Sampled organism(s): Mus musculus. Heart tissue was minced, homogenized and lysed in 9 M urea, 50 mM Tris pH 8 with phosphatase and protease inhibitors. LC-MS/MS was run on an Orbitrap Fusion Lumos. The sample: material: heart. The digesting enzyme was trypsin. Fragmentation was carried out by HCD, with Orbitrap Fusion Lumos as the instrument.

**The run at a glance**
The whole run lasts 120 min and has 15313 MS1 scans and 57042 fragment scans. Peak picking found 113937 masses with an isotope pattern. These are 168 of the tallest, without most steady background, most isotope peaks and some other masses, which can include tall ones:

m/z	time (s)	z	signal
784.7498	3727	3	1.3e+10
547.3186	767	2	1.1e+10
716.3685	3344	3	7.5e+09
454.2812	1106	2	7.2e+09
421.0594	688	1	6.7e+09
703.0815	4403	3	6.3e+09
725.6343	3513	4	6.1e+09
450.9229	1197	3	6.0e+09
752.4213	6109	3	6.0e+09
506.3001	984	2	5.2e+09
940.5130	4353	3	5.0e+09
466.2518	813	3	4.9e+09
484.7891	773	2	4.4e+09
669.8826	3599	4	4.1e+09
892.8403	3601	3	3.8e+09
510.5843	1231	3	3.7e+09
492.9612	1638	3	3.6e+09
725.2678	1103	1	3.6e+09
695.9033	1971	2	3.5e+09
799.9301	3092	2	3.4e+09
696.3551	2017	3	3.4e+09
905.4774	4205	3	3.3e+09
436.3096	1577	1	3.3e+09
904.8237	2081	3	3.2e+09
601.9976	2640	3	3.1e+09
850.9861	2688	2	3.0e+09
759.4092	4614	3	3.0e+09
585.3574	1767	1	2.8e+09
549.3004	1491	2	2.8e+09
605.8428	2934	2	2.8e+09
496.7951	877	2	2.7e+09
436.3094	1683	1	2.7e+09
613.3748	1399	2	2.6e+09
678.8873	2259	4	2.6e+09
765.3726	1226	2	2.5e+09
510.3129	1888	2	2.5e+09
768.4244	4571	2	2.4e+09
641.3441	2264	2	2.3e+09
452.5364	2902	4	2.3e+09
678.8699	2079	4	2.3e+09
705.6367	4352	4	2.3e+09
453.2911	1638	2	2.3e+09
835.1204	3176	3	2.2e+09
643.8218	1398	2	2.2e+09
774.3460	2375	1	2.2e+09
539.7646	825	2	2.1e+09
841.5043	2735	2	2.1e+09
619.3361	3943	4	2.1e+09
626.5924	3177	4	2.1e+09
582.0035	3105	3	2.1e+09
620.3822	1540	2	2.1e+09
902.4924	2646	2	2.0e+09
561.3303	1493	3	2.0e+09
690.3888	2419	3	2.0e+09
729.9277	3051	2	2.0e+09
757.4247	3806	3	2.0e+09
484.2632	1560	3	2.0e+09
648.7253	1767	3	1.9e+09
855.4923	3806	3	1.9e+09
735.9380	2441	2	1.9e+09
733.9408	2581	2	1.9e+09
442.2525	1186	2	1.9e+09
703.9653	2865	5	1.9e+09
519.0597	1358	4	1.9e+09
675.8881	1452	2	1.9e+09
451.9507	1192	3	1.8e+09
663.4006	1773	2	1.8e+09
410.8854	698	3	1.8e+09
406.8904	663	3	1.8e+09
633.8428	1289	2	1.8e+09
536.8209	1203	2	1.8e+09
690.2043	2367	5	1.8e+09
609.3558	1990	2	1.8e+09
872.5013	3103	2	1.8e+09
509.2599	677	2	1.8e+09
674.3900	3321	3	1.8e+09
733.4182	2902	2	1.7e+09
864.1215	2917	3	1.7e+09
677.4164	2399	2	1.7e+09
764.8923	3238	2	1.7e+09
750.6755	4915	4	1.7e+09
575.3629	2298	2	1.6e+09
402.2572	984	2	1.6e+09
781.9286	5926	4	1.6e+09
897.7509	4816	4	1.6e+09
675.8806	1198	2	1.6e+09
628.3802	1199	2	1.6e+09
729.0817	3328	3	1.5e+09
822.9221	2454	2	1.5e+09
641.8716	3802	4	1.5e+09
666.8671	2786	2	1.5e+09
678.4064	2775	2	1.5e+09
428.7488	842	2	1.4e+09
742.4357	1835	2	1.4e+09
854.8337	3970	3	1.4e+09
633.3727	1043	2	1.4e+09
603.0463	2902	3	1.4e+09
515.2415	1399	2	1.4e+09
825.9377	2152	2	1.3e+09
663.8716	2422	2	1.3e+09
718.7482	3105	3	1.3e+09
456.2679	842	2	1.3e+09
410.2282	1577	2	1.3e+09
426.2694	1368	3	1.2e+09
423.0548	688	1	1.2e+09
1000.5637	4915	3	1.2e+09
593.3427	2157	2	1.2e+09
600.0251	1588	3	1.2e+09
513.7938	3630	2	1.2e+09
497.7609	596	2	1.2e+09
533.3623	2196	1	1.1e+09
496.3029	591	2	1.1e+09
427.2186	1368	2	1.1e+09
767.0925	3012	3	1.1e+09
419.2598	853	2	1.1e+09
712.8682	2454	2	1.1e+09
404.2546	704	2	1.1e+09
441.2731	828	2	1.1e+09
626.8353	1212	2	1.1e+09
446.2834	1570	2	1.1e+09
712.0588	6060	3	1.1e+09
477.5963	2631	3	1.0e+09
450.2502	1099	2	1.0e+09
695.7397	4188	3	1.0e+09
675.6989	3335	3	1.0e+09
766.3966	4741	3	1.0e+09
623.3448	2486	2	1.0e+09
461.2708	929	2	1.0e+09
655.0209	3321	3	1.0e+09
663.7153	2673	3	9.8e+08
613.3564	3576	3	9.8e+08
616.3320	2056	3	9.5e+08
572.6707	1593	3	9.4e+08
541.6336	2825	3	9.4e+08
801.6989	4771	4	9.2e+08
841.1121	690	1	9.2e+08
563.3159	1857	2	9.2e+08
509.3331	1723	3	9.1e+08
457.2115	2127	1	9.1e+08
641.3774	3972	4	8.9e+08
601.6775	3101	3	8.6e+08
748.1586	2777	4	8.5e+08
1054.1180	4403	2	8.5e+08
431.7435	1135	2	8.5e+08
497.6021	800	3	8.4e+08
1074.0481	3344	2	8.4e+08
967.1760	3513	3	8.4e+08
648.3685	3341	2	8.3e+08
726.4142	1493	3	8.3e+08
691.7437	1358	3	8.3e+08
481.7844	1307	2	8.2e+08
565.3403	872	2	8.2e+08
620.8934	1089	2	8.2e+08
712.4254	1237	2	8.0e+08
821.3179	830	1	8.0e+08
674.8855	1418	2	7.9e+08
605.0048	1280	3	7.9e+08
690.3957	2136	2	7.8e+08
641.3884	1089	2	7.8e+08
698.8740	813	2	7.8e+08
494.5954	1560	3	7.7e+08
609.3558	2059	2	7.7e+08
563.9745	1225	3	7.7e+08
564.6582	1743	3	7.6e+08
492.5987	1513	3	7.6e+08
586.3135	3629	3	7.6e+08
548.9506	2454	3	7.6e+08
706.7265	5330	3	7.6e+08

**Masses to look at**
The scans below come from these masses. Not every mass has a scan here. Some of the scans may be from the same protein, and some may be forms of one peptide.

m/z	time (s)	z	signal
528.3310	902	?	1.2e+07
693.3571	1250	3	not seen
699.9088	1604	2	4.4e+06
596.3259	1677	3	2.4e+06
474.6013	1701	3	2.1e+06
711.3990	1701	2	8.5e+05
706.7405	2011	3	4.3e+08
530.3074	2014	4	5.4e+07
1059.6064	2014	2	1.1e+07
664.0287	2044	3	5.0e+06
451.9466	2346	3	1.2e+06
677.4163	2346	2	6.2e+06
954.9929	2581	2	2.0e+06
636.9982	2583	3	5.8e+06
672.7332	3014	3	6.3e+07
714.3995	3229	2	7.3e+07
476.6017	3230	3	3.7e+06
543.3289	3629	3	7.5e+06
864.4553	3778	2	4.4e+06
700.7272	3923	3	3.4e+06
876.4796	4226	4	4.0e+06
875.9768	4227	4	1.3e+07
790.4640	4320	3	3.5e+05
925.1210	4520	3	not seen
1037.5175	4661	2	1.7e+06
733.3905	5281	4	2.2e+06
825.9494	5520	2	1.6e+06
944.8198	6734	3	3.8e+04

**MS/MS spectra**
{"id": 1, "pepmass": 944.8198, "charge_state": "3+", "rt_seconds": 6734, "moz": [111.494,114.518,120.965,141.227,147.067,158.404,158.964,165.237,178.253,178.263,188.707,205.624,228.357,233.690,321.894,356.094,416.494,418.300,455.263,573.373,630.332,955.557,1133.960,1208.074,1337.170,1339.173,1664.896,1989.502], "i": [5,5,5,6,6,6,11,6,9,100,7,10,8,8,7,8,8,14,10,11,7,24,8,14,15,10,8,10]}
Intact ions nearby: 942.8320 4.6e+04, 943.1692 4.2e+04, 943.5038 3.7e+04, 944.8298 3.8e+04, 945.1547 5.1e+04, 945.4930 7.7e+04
Assignments: -
Interpretation: none found

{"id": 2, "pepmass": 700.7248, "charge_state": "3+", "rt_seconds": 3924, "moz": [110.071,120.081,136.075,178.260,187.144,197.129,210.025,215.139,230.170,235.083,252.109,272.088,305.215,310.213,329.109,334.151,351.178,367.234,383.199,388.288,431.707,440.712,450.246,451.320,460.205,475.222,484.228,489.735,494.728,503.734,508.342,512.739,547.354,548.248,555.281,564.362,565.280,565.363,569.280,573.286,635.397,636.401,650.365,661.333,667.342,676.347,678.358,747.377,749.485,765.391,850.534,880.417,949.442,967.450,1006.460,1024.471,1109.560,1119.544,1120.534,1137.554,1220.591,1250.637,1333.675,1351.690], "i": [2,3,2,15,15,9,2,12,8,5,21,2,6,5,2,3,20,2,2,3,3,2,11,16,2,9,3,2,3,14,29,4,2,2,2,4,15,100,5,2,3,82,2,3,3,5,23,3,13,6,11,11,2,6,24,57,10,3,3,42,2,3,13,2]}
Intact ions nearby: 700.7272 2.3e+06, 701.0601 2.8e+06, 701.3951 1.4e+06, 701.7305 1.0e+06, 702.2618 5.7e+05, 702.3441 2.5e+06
Assignments:
451.320	y1 +K(tmtpro)
508.342	y2 +G
565.363	y3 +G
636.401	y4 +A
749.485	y5 +I
850.534	y6 +T
252.109	b2 +NH
351.178	b3 +V
450.246	b4 +V
678.358	b6 +DI
765.391	b7 +S
383.199	b7++
880.417	b8 +D
440.712	b8++
967.450	b9 +S
484.228	b9++
1024.471	b10 +G
512.739	b10++
1137.554	b11 +L
569.280	b11++
1250.637	b12 +I
1351.690	b13 +T
676.347	b13++
547.354	y3-H2O
235.083	b2-NH3
334.151	b3-NH3
548.248	b5-NH3
661.333	b6-NH3
747.377	b7-H2O
431.707	b8-H2O++
949.442	b9-H2O
475.222	b9-H2O++
1006.460	b10-H2O
503.734	b10-H2O++
1119.544	b11-H2O
1120.534	b11-NH3
1333.675	b13-H2O
667.342	b13-H2O++
650.365	a6
1109.560	a11
187.144	internal IT-CO
197.129	internal IT-H2O
215.139	internal IT
110.071	imm(H)
305.215	cleaved tag
Interpretation: NHVVDISDSGLITIAGGK(tmtpro), probability 99%
Protein: Glycerol-3-phosphate dehydrogenase, mitochondrial (Gpd2, Q64521)

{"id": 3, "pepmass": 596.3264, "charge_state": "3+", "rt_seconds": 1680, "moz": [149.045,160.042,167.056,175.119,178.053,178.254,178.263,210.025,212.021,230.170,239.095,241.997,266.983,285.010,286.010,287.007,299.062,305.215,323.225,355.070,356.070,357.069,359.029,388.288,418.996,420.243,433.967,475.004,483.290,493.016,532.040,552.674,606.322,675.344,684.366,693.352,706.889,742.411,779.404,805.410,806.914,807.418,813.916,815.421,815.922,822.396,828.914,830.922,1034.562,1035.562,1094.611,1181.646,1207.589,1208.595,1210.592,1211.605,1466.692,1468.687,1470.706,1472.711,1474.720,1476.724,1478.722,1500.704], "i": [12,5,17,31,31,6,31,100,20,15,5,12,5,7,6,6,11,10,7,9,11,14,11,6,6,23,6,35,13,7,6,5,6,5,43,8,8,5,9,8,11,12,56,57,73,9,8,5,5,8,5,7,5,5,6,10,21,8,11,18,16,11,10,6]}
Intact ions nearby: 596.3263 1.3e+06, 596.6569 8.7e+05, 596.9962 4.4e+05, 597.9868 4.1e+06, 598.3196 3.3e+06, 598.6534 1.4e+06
Assignments:
175.119	y1 +R
483.290	y6++
1094.611	y7 +E
1181.646	y8 +S
684.366	y9++ +W
420.243	b1 +(tmtpro)-D
606.322	b2 +W
693.352	b3 +S
822.396	b4 +E
706.889	b7++ +TGK(tmtpro)
742.411	b8++ +A
675.344	b3-H2O
305.215	cleaved tag
Interpretation: (tmtpro)-DWSETGK(tmtpro)AER, probability 99%
Protein: Carnosine N-methyltransferase (Carnmt1, Q80UY1)

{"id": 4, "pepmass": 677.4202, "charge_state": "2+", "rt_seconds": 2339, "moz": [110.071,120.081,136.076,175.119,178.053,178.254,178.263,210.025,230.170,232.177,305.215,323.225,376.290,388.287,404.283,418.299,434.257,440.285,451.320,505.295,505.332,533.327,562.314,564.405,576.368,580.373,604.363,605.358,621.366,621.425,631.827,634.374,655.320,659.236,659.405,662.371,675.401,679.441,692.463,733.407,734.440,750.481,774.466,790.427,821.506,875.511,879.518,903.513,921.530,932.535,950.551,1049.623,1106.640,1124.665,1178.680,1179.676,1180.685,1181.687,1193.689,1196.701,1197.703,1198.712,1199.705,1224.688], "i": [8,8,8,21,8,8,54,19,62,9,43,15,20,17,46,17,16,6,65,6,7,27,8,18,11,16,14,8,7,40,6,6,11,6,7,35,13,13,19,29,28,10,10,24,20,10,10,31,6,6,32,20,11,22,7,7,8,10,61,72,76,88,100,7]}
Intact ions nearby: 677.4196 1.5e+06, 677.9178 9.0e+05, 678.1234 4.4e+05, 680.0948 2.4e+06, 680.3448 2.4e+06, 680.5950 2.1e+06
Assignments:
451.320	y1 +K(tmtpro)
564.405	y2 +L
621.425	y3 +G
692.463	y4 +A
821.506	y5 +E
950.551	y6 +E
404.283	b1 +(tmtpro)-V
533.327	b2 +E
662.371	b3 +E
733.407	b4 +A
790.427	b5 +G
903.513	b6 +L
932.535	y6-H2O
376.290	a1
505.332	a2
634.374	a3
875.511	a6
305.215	cleaved tag
Interpretation: (tmtpro)-VEEAGLK(tmtpro), probability 90%
Protein: E3 ubiquitin-protein ligase RNF123 (Rnf123, Q5XPI3)

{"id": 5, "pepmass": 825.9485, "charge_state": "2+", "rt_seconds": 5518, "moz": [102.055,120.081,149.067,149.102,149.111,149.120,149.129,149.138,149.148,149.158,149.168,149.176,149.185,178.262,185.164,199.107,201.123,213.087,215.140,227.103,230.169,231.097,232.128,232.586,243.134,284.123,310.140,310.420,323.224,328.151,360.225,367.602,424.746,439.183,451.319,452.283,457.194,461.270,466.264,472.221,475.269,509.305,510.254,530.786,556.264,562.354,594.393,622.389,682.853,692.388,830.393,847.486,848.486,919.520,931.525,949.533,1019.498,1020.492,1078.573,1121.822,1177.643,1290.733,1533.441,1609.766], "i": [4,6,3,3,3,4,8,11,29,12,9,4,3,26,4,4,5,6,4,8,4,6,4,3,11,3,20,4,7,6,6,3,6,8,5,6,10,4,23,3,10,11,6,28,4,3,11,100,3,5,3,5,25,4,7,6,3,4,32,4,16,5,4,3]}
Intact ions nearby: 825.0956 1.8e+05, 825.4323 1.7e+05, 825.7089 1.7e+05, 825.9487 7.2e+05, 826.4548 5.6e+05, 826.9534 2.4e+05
Assignments:
232.128	y2 +VN
452.283	b1 +(tmtpro)-F
509.305	b2 +G
622.389	b3 +L
848.486	b5 +PE
949.533	b6 +T
1078.573	b7 +E
1177.643	b8 +V
1290.733	b9 +L
931.525	b6-H2O
594.393	a3
310.140	internal PET-H2O
328.151	internal PET
457.194	internal PETE
556.264	internal PETEV
102.055	imm(E)
120.081	imm(F)
Interpretation: (tmtpro)-FGLPETEVLEVN, probability 99%
Protein: Diacylglycerol O-acyltransferase 2 (Dgat2, Q9DCV3)

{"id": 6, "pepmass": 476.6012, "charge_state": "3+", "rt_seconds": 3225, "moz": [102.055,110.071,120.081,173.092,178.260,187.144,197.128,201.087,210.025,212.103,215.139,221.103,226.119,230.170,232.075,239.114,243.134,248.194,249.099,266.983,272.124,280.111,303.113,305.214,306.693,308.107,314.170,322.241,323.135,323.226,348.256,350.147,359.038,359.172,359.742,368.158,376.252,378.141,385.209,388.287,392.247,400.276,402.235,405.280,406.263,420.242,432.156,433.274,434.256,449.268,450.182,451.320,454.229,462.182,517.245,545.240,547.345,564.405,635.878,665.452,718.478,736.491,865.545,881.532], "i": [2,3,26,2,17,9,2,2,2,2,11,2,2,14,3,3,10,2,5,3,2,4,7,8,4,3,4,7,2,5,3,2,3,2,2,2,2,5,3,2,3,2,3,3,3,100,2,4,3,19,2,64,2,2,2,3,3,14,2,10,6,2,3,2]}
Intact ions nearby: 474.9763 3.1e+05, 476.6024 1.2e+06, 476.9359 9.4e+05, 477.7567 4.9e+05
Assignments:
451.320	y1 +K(tmtpro)
564.405	y2 +I
665.452	y3 +T
736.491	y4 +A
243.134	b2 +IE
314.170	b3 +A
385.209	b4 +A
545.240	b5 +C(cam)
718.478	y4-H2O
359.742	y4-H2O++
865.545	y5-H2O
433.274	y5-H2O++
215.139	a2
517.245	a5
272.124	internal EAA
303.113	internal AAC(cam)
432.156	internal EAAC(cam)
450.182	internal AAC(cam)F
102.055	imm(E)
120.081	imm(F)
305.214	cleaved tag
Interpretation: IEAAC(cam)FATIK(tmtpro), probability 99%
Protein: Isocitrate dehydrogenase [NAD] subunit alpha, mitochondrial (Idh3a, Q9D6R2)

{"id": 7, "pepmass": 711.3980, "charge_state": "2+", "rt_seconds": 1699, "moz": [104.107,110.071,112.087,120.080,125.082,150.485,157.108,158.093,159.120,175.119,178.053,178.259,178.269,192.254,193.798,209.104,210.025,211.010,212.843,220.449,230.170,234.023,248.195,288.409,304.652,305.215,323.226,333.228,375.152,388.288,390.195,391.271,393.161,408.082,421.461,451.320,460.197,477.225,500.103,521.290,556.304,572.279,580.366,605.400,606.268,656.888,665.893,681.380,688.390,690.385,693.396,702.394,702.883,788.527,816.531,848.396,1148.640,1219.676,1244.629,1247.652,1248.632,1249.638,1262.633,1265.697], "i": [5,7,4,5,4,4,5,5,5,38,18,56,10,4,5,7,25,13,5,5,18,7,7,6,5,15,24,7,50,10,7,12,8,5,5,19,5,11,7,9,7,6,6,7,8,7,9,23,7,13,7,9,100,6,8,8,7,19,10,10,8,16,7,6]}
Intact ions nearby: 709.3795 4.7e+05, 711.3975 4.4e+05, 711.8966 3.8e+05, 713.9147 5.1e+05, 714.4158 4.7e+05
Assignments:
175.119	y1 +R
477.225	y4 +C(cam)AA
606.268	y5 +E
848.396	y7 +IE
816.531	b4
157.108	y1-H2O
158.093	y1-NH3
460.197	y4-NH3
702.394	p-H2O++
702.883	p-NH3++
112.087	imm(R-NH3)
305.215	cleaved tag
Interpretation: (tmtpro)-LRIEEC(cam)AAR, probability 95%
Protein: Methylmalonyl-CoA mutase, mitochondrial (Mmut, P16332)

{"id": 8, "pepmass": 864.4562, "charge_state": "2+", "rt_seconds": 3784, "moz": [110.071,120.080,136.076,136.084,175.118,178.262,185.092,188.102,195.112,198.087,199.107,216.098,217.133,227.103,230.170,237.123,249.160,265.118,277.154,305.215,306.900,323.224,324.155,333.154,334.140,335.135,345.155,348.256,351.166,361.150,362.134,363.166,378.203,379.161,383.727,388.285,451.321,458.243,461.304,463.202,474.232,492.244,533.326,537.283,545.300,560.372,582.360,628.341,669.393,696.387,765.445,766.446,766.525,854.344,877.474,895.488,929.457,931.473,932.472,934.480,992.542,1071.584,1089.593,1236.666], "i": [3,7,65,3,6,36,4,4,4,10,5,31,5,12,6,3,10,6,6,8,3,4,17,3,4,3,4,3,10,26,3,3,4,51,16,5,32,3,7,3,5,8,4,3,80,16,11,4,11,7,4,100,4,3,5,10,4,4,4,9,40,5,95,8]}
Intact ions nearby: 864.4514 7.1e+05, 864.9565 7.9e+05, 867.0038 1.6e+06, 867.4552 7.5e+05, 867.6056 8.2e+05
Assignments:
451.321	y1 +K(tmtpro)
582.360	y2 +M
669.393	y3 +S
766.446	y4 +P
895.488	y5 +E
992.542	y6 +P
1089.593	y7 +P
545.300	y7++
1236.666	y8 +F
216.098	b2 +NT
379.161	b3 +Y
492.244	b4 +I
877.474	y5-H2O
1071.584	y7-H2O
198.087	b2-H2O
361.150	b3-H2O
362.134	b3-NH3
474.232	b4-H2O
188.102	a2
351.166	a3
185.092	internal PS
195.112	internal PP
199.107	internal PE-CO
227.103	internal PE
237.123	internal TY-CO
249.160	internal YI-CO
265.118	internal TY
277.154	internal YI
324.155	internal PPE
378.203	internal TYI
120.080	imm(F)
136.076	imm(Y)
305.215	cleaved tag
Interpretation: NTYIFPPEPSMK(tmtpro), probability 99%
Protein: Methylmalonyl-CoA mutase, mitochondrial (Mmut, P16332)

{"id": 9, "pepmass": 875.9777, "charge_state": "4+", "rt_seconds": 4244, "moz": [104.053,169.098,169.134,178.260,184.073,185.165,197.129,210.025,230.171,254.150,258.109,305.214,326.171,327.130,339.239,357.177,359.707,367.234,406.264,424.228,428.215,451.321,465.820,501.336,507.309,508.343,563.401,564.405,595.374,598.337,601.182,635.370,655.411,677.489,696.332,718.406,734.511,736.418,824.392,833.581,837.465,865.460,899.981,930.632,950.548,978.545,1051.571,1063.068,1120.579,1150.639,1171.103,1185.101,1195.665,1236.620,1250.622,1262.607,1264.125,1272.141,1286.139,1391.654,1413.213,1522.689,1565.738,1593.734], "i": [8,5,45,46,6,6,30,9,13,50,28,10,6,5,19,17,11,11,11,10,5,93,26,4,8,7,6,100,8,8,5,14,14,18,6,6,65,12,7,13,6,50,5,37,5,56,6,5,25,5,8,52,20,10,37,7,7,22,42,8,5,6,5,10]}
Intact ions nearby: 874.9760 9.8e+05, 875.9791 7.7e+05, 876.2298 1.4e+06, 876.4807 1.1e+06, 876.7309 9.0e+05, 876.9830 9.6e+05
Assignments:
451.321	y1 +K(tmtpro)
564.405	y2 +L
677.489	y3 +I
734.511	y4 +G
833.581	y5 +V
930.632	y6 +P
465.820	y6++
501.336	y7++ +A
406.264	b1 +(tmtpro)-T
507.309	b2 +T
635.370	b3 +Q
736.418	b4 +T
865.460	b5 +E
978.545	b6 +L
899.981	b13++
1063.068	b17++
1120.579	b18++ +D
1185.101	b19++ +E
1250.622	b20++ +M
1286.139	b21++ +A
718.406	b4-H2O
837.465	a5
950.548	a6
169.098	internal AP
169.134	internal PV-CO
197.129	internal PV
254.150	internal PVG
326.171	internal PVE
367.234	internal PVGI
104.053	imm(M)
305.214	cleaved tag
Interpretation: (tmtpro)-TTQTELPVENQPRPTAGDEMAPVGILK(tmtpro), probability 99%
Protein: KN motif and ankyrin repeat domain-containing protein 3 (Kank3, Q9Z1P7)

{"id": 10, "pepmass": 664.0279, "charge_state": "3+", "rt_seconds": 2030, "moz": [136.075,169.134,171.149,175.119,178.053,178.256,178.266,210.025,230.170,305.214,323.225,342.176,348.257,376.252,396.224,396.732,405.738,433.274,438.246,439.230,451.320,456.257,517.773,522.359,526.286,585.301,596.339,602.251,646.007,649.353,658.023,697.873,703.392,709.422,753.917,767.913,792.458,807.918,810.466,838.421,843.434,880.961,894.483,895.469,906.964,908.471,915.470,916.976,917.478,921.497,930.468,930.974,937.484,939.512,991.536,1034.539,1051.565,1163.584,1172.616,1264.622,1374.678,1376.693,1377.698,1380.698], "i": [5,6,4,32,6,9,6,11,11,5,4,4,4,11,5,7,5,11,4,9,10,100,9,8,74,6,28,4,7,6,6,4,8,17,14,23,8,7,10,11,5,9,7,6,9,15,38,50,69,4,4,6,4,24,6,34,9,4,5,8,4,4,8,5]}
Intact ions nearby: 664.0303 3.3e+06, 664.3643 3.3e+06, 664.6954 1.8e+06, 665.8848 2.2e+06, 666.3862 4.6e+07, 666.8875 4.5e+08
Assignments:
175.119	y1 +R
456.257	y4 +PPS
585.301	y5 +E
1051.565	y9
526.286	y9++
697.873	y12++ +LTE
807.918	y14++ +GY
376.252	b1 +(tmtpro)-A
433.274	b2 +G
596.339	b3 +Y
709.422	b4 +L
810.466	b5 +T
939.512	b6 +E
703.392	b10++
767.913	b11++ +E
342.176	y3-NH3
438.246	y4-H2O
439.230	y4-NH3
838.421	y7-NH3
937.484	y8-NH3
1034.539	y9-NH3
517.773	y9-NH3++
1163.584	y10-NH3
1264.622	y11-NH3
792.458	b5-H2O
921.497	b6-H2O
348.257	a1
658.023	p-H2O+++
136.075	imm(Y)
305.214	cleaved tag
Interpretation: (tmtpro)-AGYLTEPVNREPPSR, probability 99%
Protein: Glycerol-3-phosphate dehydrogenase, mitochondrial (Gpd2, Q64521)

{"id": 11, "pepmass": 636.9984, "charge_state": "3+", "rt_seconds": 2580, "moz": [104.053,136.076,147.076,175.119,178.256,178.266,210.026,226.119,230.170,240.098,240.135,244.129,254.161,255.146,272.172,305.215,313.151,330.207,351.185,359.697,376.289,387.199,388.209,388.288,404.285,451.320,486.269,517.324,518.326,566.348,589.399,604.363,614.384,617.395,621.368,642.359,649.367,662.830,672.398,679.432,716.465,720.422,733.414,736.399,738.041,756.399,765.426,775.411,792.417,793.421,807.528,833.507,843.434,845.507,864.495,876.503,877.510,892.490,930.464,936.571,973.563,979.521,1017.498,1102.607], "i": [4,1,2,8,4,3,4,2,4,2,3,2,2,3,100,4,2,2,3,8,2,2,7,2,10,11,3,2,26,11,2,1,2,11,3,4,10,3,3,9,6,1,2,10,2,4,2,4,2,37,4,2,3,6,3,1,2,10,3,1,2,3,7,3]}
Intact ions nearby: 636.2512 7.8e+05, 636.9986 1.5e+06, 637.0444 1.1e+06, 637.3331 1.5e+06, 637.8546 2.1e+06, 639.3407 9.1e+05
Assignments:
175.119	y1 +R
272.172	y2 +P
387.199	y3 +D
486.269	y4 +V
642.359	y6 +GV
756.399	y7 +N
843.434	y8 +S
930.464	y9 +S
1017.498	y10 +S
404.285	b1 +(tmtpro)-V
518.326	b2 +N
649.367	b3 +M
736.399	b4 +S
793.421	b5 +G
892.490	b6 +V
979.521	b7 +S
254.161	y2-H2O
255.146	y2-NH3
775.411	b5-H2O
376.289	a1
621.368	a3
765.426	a5
864.495	a6
226.119	internal SGV-H2O
244.129	internal SGV
104.053	imm(M)
305.215	cleaved tag
Interpretation: (tmtpro)-VNMSGVSSSNGVVDPR, probability 99%
Protein: Ubiquitin-conjugating enzyme E2 variant 1 (Ube2v1, Q9CZY3)

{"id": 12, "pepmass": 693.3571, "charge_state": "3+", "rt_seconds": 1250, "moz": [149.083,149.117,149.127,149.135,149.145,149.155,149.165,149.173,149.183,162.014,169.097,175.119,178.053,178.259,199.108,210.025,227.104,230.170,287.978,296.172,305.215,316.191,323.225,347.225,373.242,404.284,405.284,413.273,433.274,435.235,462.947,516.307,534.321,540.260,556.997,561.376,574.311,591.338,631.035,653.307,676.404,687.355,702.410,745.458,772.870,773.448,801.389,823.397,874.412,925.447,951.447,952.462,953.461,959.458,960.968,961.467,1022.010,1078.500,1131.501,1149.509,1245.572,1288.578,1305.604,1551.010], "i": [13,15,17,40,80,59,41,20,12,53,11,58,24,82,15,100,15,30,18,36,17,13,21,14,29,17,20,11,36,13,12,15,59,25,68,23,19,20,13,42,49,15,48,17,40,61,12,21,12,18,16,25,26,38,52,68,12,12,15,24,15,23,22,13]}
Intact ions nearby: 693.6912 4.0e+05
Assignments:
175.119	y1 +R
591.338	y4 +PYR
296.172	y4++
540.260	y8++
1305.604	y10 +PE
653.307	y10++
772.870	y13++ +PAA
823.397	y14++ +T
433.274	b1 +(tmtpro)-Q
534.321	b2 +T
702.410	b4 +PA
773.448	b5 +A
574.311	y4-NH3
1288.578	y10-NH3
516.307	b2-H2O
745.458	a5
687.355	p-H2O+++
305.215	cleaved tag
Interpretation: (tmtpro)-QTPAAPETEEEPYRR, probability 99%
Protein: Metaxin-1 (Mtx1, P47802)

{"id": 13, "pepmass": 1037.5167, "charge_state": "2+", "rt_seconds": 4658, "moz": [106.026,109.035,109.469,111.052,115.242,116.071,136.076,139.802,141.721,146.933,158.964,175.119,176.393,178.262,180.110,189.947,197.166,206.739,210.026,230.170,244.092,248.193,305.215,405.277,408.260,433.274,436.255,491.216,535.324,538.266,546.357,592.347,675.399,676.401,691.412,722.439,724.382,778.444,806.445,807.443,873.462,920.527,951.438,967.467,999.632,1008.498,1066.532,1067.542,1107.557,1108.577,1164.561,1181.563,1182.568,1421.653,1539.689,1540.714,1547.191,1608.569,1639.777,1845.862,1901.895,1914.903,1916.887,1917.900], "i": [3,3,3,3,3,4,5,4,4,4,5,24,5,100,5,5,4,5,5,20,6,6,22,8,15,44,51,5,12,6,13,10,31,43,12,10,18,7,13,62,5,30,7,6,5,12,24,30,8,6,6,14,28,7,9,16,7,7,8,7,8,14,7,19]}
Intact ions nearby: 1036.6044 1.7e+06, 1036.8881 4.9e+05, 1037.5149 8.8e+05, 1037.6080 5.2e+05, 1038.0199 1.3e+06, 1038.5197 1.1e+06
Assignments:
175.119	y1 +R
724.382	y6
967.467	y8 +NE
1066.532	y9 +V
1181.563	y10 +D
436.255	b1 +(tmtpro)-M
535.324	b2 +V
592.347	b3 +G
691.412	b4 +V
778.444	b5 +S
1008.498	b7 +DD
1107.557	b8 +V
408.260	a1
136.076	imm(Y)
305.215	cleaved tag
1067.542	y9 isotope
Interpretation: (tmtpro)-MVGVSDDVNEYAMALR, probability 99%
Protein: E3 ubiquitin-protein ligase RNF123 (Rnf123, Q5XPI3)

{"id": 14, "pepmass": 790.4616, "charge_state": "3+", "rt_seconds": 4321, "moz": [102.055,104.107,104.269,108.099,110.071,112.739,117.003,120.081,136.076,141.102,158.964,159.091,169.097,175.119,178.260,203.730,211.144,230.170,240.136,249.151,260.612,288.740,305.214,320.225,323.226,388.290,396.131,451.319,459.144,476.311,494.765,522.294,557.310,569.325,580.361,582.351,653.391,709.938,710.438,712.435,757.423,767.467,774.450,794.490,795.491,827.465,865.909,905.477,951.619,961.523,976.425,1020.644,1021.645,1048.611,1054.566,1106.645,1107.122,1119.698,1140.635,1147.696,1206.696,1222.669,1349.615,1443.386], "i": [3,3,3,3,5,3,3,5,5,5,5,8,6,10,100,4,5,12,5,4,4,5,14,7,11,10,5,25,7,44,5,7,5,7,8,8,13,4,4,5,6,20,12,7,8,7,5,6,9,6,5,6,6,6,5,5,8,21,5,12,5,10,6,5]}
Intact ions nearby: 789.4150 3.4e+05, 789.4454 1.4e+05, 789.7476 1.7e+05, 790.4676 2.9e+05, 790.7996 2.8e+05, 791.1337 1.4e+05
Assignments:
451.319	y1 +K(tmtpro)
580.361	y2 +E
1206.696	y8
951.619	b3 +(tmtpro)-K(tmtpro)VD
476.311	b3++
582.351	b5++ +PD
653.391	b7++ +AA
709.938	b8++ +L
774.450	b9++ +E
102.055	imm(E)
305.214	cleaved tag
710.438	b8++ isotope
Interpretation: (tmtpro)-K(tmtpro)VDPDAALEELEK(tmtpro), probability 98%
Protein: U3 small nucleolar RNA-associated protein 14 homolog A (Utp14a, Q640M1)

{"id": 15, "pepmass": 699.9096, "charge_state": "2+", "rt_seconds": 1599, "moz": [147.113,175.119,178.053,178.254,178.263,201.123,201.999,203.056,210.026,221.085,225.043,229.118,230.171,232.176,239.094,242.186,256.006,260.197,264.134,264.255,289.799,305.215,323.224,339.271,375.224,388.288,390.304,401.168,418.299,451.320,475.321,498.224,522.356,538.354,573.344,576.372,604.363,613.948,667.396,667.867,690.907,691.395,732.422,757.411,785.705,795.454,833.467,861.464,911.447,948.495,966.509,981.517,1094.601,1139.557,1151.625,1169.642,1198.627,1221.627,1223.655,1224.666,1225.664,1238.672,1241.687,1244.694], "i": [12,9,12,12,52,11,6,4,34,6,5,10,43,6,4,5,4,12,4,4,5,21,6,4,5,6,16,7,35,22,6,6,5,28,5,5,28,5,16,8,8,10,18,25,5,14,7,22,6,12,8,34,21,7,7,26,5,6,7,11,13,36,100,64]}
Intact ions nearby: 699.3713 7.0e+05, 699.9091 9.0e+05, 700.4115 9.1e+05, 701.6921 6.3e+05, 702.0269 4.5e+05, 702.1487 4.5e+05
Assignments:
451.320	y1 +K(tmtpro)
538.354	y2 +S
667.396	y3 +E
795.454	y4 +Q
981.517	y6 +GE
418.299	b1 +(tmtpro)-L
475.321	b2 +G
604.363	b3 +E
732.422	b4 +Q
861.464	b5 +E
948.495	b6 +S
390.304	a1
576.372	a3
833.467	a5
690.907	p-H2O++
691.395	p-NH3++
305.215	cleaved tag
Interpretation: (tmtpro)-LGEQESK(tmtpro), probability 99%
Protein: Importin subunit alpha-7 (Kpna6, O35345)

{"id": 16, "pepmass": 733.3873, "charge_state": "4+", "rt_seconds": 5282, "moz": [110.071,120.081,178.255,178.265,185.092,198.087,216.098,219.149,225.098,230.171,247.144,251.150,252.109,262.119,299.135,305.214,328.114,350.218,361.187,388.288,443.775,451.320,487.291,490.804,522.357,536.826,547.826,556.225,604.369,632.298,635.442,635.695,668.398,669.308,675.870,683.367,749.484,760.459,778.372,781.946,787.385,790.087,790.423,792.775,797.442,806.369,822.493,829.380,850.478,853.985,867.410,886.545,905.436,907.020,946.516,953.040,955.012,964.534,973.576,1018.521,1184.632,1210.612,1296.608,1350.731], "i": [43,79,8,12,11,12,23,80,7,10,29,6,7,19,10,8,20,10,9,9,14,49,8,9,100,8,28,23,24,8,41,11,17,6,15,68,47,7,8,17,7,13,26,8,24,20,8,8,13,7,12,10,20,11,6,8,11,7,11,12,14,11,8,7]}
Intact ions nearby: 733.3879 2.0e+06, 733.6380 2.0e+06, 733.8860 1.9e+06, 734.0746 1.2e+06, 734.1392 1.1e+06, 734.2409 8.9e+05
Assignments:
451.320	y1 +K(tmtpro)
522.357	y2 +A
635.442	y3 +I
749.484	y4 +N
886.545	y5 +H
443.775	y5++
973.576	y6 +S
487.291	y6++
536.826	y7++ +V
1350.731	y9 +YD
675.870	y9++
781.946	y11++ +VI
850.478	y12++ +H
907.020	y13++ +L
964.534	y14++ +D
1184.632	y18++
790.087	y18+++
247.144	b2 +VF
361.187	b3 +N
219.149	a2
198.087	internal NT-H2O
216.098	internal NT
225.098	internal SH
251.150	internal LH
252.109	internal HN
262.119	internal FN
328.114	internal PDD
350.218	internal LHV
556.225	internal PDDLD
669.308	internal PDDLDL
110.071	imm(H)
120.081	imm(F)
305.214	cleaved tag
790.423	y18+++ isotope
Interpretation: VFNTTPDDLDLHVIYDVSHNIAK(tmtpro), probability 99%
Protein: RNA-splicing ligase RtcB homolog (Rtcb, Q99LF4)

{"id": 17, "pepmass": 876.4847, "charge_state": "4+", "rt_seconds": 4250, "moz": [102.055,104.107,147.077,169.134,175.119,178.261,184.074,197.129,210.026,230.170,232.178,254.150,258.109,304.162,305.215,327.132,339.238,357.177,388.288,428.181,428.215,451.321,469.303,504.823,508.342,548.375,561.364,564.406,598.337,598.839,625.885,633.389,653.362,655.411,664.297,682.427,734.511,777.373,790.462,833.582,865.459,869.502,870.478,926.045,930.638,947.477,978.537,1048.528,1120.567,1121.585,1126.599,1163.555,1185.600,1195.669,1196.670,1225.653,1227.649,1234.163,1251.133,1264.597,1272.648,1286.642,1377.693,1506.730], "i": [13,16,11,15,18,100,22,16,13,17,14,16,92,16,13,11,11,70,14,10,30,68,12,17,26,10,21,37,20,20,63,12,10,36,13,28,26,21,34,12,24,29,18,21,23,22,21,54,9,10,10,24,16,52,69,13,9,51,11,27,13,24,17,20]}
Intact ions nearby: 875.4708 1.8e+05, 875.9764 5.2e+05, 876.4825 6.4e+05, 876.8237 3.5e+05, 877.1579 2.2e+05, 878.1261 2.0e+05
Assignments:
451.321	y1 +K(tmtpro)
564.406	y2 +L
734.511	y4 +GI
833.582	y5 +V
930.638	y6 +P
865.459	b5
978.537	b6 +L
1120.567	b18++
102.055	imm(E)
305.215	cleaved tag
Interpretation: (tmtpro)-TTQTELPVENQPRPTAGDEMAPVGILK(tmtpro) as its M+2 isotope, probability 70% or (tmtpro)-TTQTELPVEN(deam)QPRPTAGDEMAPVGILK(tmtpro) as its M+1 isotope, probability 15%
Protein: KN motif and ankyrin repeat domain-containing protein 3 (Kank3, Q9Z1P7)

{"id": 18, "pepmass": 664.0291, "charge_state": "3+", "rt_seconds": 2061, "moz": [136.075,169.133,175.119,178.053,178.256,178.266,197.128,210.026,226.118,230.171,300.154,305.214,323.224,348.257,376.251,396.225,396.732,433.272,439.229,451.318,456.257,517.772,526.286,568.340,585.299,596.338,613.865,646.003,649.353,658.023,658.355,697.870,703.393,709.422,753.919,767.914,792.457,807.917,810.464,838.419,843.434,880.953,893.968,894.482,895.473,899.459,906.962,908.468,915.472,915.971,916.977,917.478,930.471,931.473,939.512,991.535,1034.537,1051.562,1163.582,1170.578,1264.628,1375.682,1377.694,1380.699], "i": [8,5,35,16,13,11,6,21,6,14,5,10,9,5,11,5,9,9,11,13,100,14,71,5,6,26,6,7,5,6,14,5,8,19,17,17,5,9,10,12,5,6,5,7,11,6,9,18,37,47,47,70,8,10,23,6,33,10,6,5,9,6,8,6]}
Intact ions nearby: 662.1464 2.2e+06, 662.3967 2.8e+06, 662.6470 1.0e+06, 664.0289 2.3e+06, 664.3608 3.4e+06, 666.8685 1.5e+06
Same precursor as scan 10. Shared peaks include scan 10's b11++, y1, y4, y5, y9, y9++, y12++ and y14++.
Assignments:
175.119	y1 +R
456.257	y4 +PPS
585.299	y5 +E
1051.562	y9
526.286	y9++
697.870	y12++ +LTE
807.917	y14++ +GY
376.251	b1 +(tmtpro)-A
433.272	b2 +G
596.338	b3 +Y
709.422	b4 +L
810.464	b5 +T
939.512	b6 +E
703.393	b10++
767.914	b11++ +E
439.229	y4-NH3
838.419	y7-NH3
1034.537	y9-NH3
517.772	y9-NH3++
1163.582	y10-NH3
1264.628	y11-NH3
792.457	b5-H2O
348.257	a1
568.340	a3
658.023	p-H2O+++
658.355	p-NH3+++
169.133	internal PV-CO
197.128	internal PV
136.075	imm(Y)
305.214	cleaved tag
Interpretation: (tmtpro)-AGYLTEPVNREPPSR, probability 99%
Protein: Glycerol-3-phosphate dehydrogenase, mitochondrial (Gpd2, Q64521)

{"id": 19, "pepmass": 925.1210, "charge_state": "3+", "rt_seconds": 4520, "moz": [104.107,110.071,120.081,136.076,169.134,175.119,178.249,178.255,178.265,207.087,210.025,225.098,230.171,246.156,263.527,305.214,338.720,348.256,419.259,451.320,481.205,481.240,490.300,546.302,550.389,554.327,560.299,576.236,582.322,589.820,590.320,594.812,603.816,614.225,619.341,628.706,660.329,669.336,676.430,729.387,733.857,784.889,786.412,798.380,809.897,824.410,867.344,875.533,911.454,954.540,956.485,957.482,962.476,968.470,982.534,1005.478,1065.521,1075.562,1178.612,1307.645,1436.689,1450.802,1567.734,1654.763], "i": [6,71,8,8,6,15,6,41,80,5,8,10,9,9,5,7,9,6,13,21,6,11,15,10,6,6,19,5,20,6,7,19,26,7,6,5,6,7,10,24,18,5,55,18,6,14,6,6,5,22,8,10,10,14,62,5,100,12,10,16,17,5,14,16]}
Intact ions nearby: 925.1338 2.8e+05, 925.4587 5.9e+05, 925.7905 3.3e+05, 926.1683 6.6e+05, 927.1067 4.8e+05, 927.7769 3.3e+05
Assignments:
175.119	y1 +R
490.300	y4 +TLT
619.341	y5 +E
911.454	y7 +YE
968.470	y8 +G
1065.521	y9 +P
1178.612	y10 +L
1307.645	y11 +E
1436.689	y12 +E
1567.734	y13 +M
1654.763	y14 +S
419.259	b1 +(tmtpro)-N
582.322	b2 +Y
729.387	b3 +F
786.412	b4 +G
982.534	b6 +PV
560.299	b7++ +H
603.816	b8++ +S
669.336	b9++ +M
733.857	b10++ +E
798.380	b11++ +E
594.812	b8-H2O++
660.329	b9-H2O++
554.327	a2
954.540	a6
207.087	internal HS-H2O
225.098	internal HS
110.071	imm(H)
120.081	imm(F)
136.076	imm(Y)
305.214	cleaved tag
Interpretation: (tmtpro)-NYFGPVHSMEELPGYEETLTR, probability 99%
Protein: E3 ubiquitin-protein ligase RNF123 (Rnf123, Q5XPI3)

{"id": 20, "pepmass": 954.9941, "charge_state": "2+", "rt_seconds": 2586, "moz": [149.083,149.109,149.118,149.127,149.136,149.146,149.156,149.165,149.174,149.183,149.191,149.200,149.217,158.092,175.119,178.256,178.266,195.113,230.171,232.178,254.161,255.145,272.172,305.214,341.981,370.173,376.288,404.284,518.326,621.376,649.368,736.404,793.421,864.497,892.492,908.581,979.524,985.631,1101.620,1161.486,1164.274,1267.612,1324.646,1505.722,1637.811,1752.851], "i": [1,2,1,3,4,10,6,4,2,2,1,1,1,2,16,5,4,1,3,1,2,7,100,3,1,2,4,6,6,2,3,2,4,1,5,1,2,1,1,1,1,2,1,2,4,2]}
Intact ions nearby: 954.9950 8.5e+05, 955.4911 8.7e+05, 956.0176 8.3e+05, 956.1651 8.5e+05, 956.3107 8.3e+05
The same neutral mass as scan 11, in a different charge state and at about the same time. Shared peaks include that scan's b2, b3, b4, b5, b6, b7, y1 and y2.
Assignments:
175.119	y1 +R
272.172	y2 +P
1505.722	y15
404.284	b1 +(tmtpro)-V
518.326	b2 +N
649.368	b3 +M
736.404	b4 +S
793.421	b5 +G
892.492	b6 +V
979.524	b7 +S
1267.612	b10 +SSN
1324.646	b11 +G
1637.811	b14 +VVD
158.092	y1-NH3
254.161	y2-H2O
255.145	y2-NH3
370.173	y3-NH3
376.288	a1
621.376	a3
864.497	a6
305.214	cleaved tag
Interpretation: (tmtpro)-VNMSGVSSSNGVVDPR, probability 99%
Protein: Ubiquitin-conjugating enzyme E2 variant 1 (Ube2v1, Q9CZY3)

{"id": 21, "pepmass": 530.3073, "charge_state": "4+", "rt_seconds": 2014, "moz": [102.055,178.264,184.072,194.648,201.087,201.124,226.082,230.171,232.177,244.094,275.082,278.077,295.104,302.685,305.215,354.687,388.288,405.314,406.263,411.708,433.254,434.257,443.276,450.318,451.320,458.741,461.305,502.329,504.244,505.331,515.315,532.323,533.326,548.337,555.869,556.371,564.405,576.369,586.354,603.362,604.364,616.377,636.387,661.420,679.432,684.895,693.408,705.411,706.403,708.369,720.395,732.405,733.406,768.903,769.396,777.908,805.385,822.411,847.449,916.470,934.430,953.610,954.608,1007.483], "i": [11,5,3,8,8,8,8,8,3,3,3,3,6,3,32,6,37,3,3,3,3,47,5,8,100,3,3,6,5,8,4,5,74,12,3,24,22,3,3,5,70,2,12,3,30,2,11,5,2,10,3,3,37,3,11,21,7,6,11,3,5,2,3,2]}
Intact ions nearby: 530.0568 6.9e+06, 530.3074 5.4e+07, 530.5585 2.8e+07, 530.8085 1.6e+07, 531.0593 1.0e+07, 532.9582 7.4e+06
Assignments:
451.320	y1 +K(tmtpro)
564.405	y2 +I
679.432	y3 +D
556.371	y4++ +K(tmtpro)
636.387	y5++ +C(cam)
693.408	y6++ +N
434.257	b1 +(tmtpro)-E
533.326	b2 +V
604.364	b3 +A
733.406	b4 +E
847.449	b5 +N
1007.483	b6 +C(cam)
720.395	b7++ +K(tmtpro)
777.908	b8++ +D
661.420	y3-H2O
684.895	y6-NH3++
515.315	b2-H2O
586.354	b3-H2O
768.903	b8-H2O++
769.396	b8-NH3++
406.263	a1
505.331	a2
576.369	a3
705.411	a4
201.087	internal AE
226.082	internal EN-H2O
244.094	internal EN
275.082	internal NC(cam)
548.337	internal K(tmtpro)D
708.369	internal C(cam)K(tmtpro)D
822.411	internal NC(cam)K(tmtpro)D
102.055	imm(E)
305.215	cleaved tag
Interpretation: (tmtpro)-EVAENC(cam)K(tmtpro)DIK(tmtpro), probability 99%
Protein: Isocitrate dehydrogenase [NAD] subunit alpha, mitochondrial (Idh3a, Q9D6R2)

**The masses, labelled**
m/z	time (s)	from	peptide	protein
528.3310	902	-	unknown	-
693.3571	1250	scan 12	(tmtpro)-QTPAAPETEEEPYRR	Mtx1
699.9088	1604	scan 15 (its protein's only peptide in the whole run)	(tmtpro)-LGEQESK(tmtpro)	Kpna6 (rests on one peptide)
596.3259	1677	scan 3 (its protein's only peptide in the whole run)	(tmtpro)-DWSETGK(tmtpro)AER	Carnmt1 (rests on one peptide)
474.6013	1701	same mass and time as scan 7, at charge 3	(tmtpro)-LRIEEC(cam)AAR	Mmut
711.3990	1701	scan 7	(tmtpro)-LRIEEC(cam)AAR	Mmut
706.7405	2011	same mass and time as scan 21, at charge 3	(tmtpro)-EVAENC(cam)K(tmtpro)DIK(tmtpro)	Idh3a
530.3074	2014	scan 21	(tmtpro)-EVAENC(cam)K(tmtpro)DIK(tmtpro)	Idh3a
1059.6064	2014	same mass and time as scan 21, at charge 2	(tmtpro)-EVAENC(cam)K(tmtpro)DIK(tmtpro)	Idh3a
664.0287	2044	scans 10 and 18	(tmtpro)-AGYLTEPVNREPPSR	Gpd2
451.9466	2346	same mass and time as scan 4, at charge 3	(tmtpro)-VEEAGLK(tmtpro)	Rnf123
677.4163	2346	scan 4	(tmtpro)-VEEAGLK(tmtpro)	Rnf123
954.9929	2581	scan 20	(tmtpro)-VNMSGVSSSNGVVDPR	Ube2v1
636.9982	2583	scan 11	(tmtpro)-VNMSGVSSSNGVVDPR	Ube2v1
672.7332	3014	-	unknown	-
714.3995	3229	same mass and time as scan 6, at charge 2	IEAAC(cam)FATIK(tmtpro)	Idh3a
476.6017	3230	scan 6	IEAAC(cam)FATIK(tmtpro)	Idh3a
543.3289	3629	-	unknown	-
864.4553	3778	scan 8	NTYIFPPEPSMK(tmtpro)	Mmut
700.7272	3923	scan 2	NHVVDISDSGLITIAGGK(tmtpro)	Gpd2
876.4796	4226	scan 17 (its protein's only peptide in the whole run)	(tmtpro)-TTQTELPVENQPRPTAGDEMAPVGILK(tmtpro) as its M+2 isotope (uncertain)	Kank3 (rests on one peptide)
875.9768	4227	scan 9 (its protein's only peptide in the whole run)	(tmtpro)-TTQTELPVENQPRPTAGDEMAPVGILK(tmtpro)	Kank3 (rests on one peptide)
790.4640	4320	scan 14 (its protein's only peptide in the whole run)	(tmtpro)-K(tmtpro)VDPDAALEELEK(tmtpro)	Utp14a (rests on one peptide)
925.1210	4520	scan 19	(tmtpro)-NYFGPVHSMEELPGYEETLTR	Rnf123
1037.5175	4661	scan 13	(tmtpro)-MVGVSDDVNEYAMALR	Rnf123
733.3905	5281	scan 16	VFNTTPDDLDLHVIYDVSHNIAK(tmtpro)	Rtcb
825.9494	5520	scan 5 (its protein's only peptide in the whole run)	(tmtpro)-FGLPETEVLEVN	Dgat2 (rests on one peptide)
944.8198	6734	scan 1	unknown	-

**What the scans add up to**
- Scans 2, 10 and 18: 2 peptides of Glycerol-3-phosphate dehydrogenase, mitochondrial (Gpd2, Q64521). These scans cover residues 43-57 and 419-436 of its 727 residues.
- Scans 4, 13 and 19: 3 peptides of E3 ubiquitin-protein ligase RNF123 (Rnf123, Q5XPI3). These scans cover residues 444-450, 769-784 and 879-899 of its 1314 residues.
- Scans 6 and 21: 2 peptides of Isocitrate dehydrogenase [NAD] subunit alpha, mitochondrial (Idh3a, Q9D6R2). These scans cover residues 217-226 and 327-336 of its 366 residues.
- Scans 7 and 8: 2 peptides of Methylmalonyl-CoA mutase, mitochondrial (Mmut, P16332). These scans cover residues 227-238 and 464-472 of its 748 residues.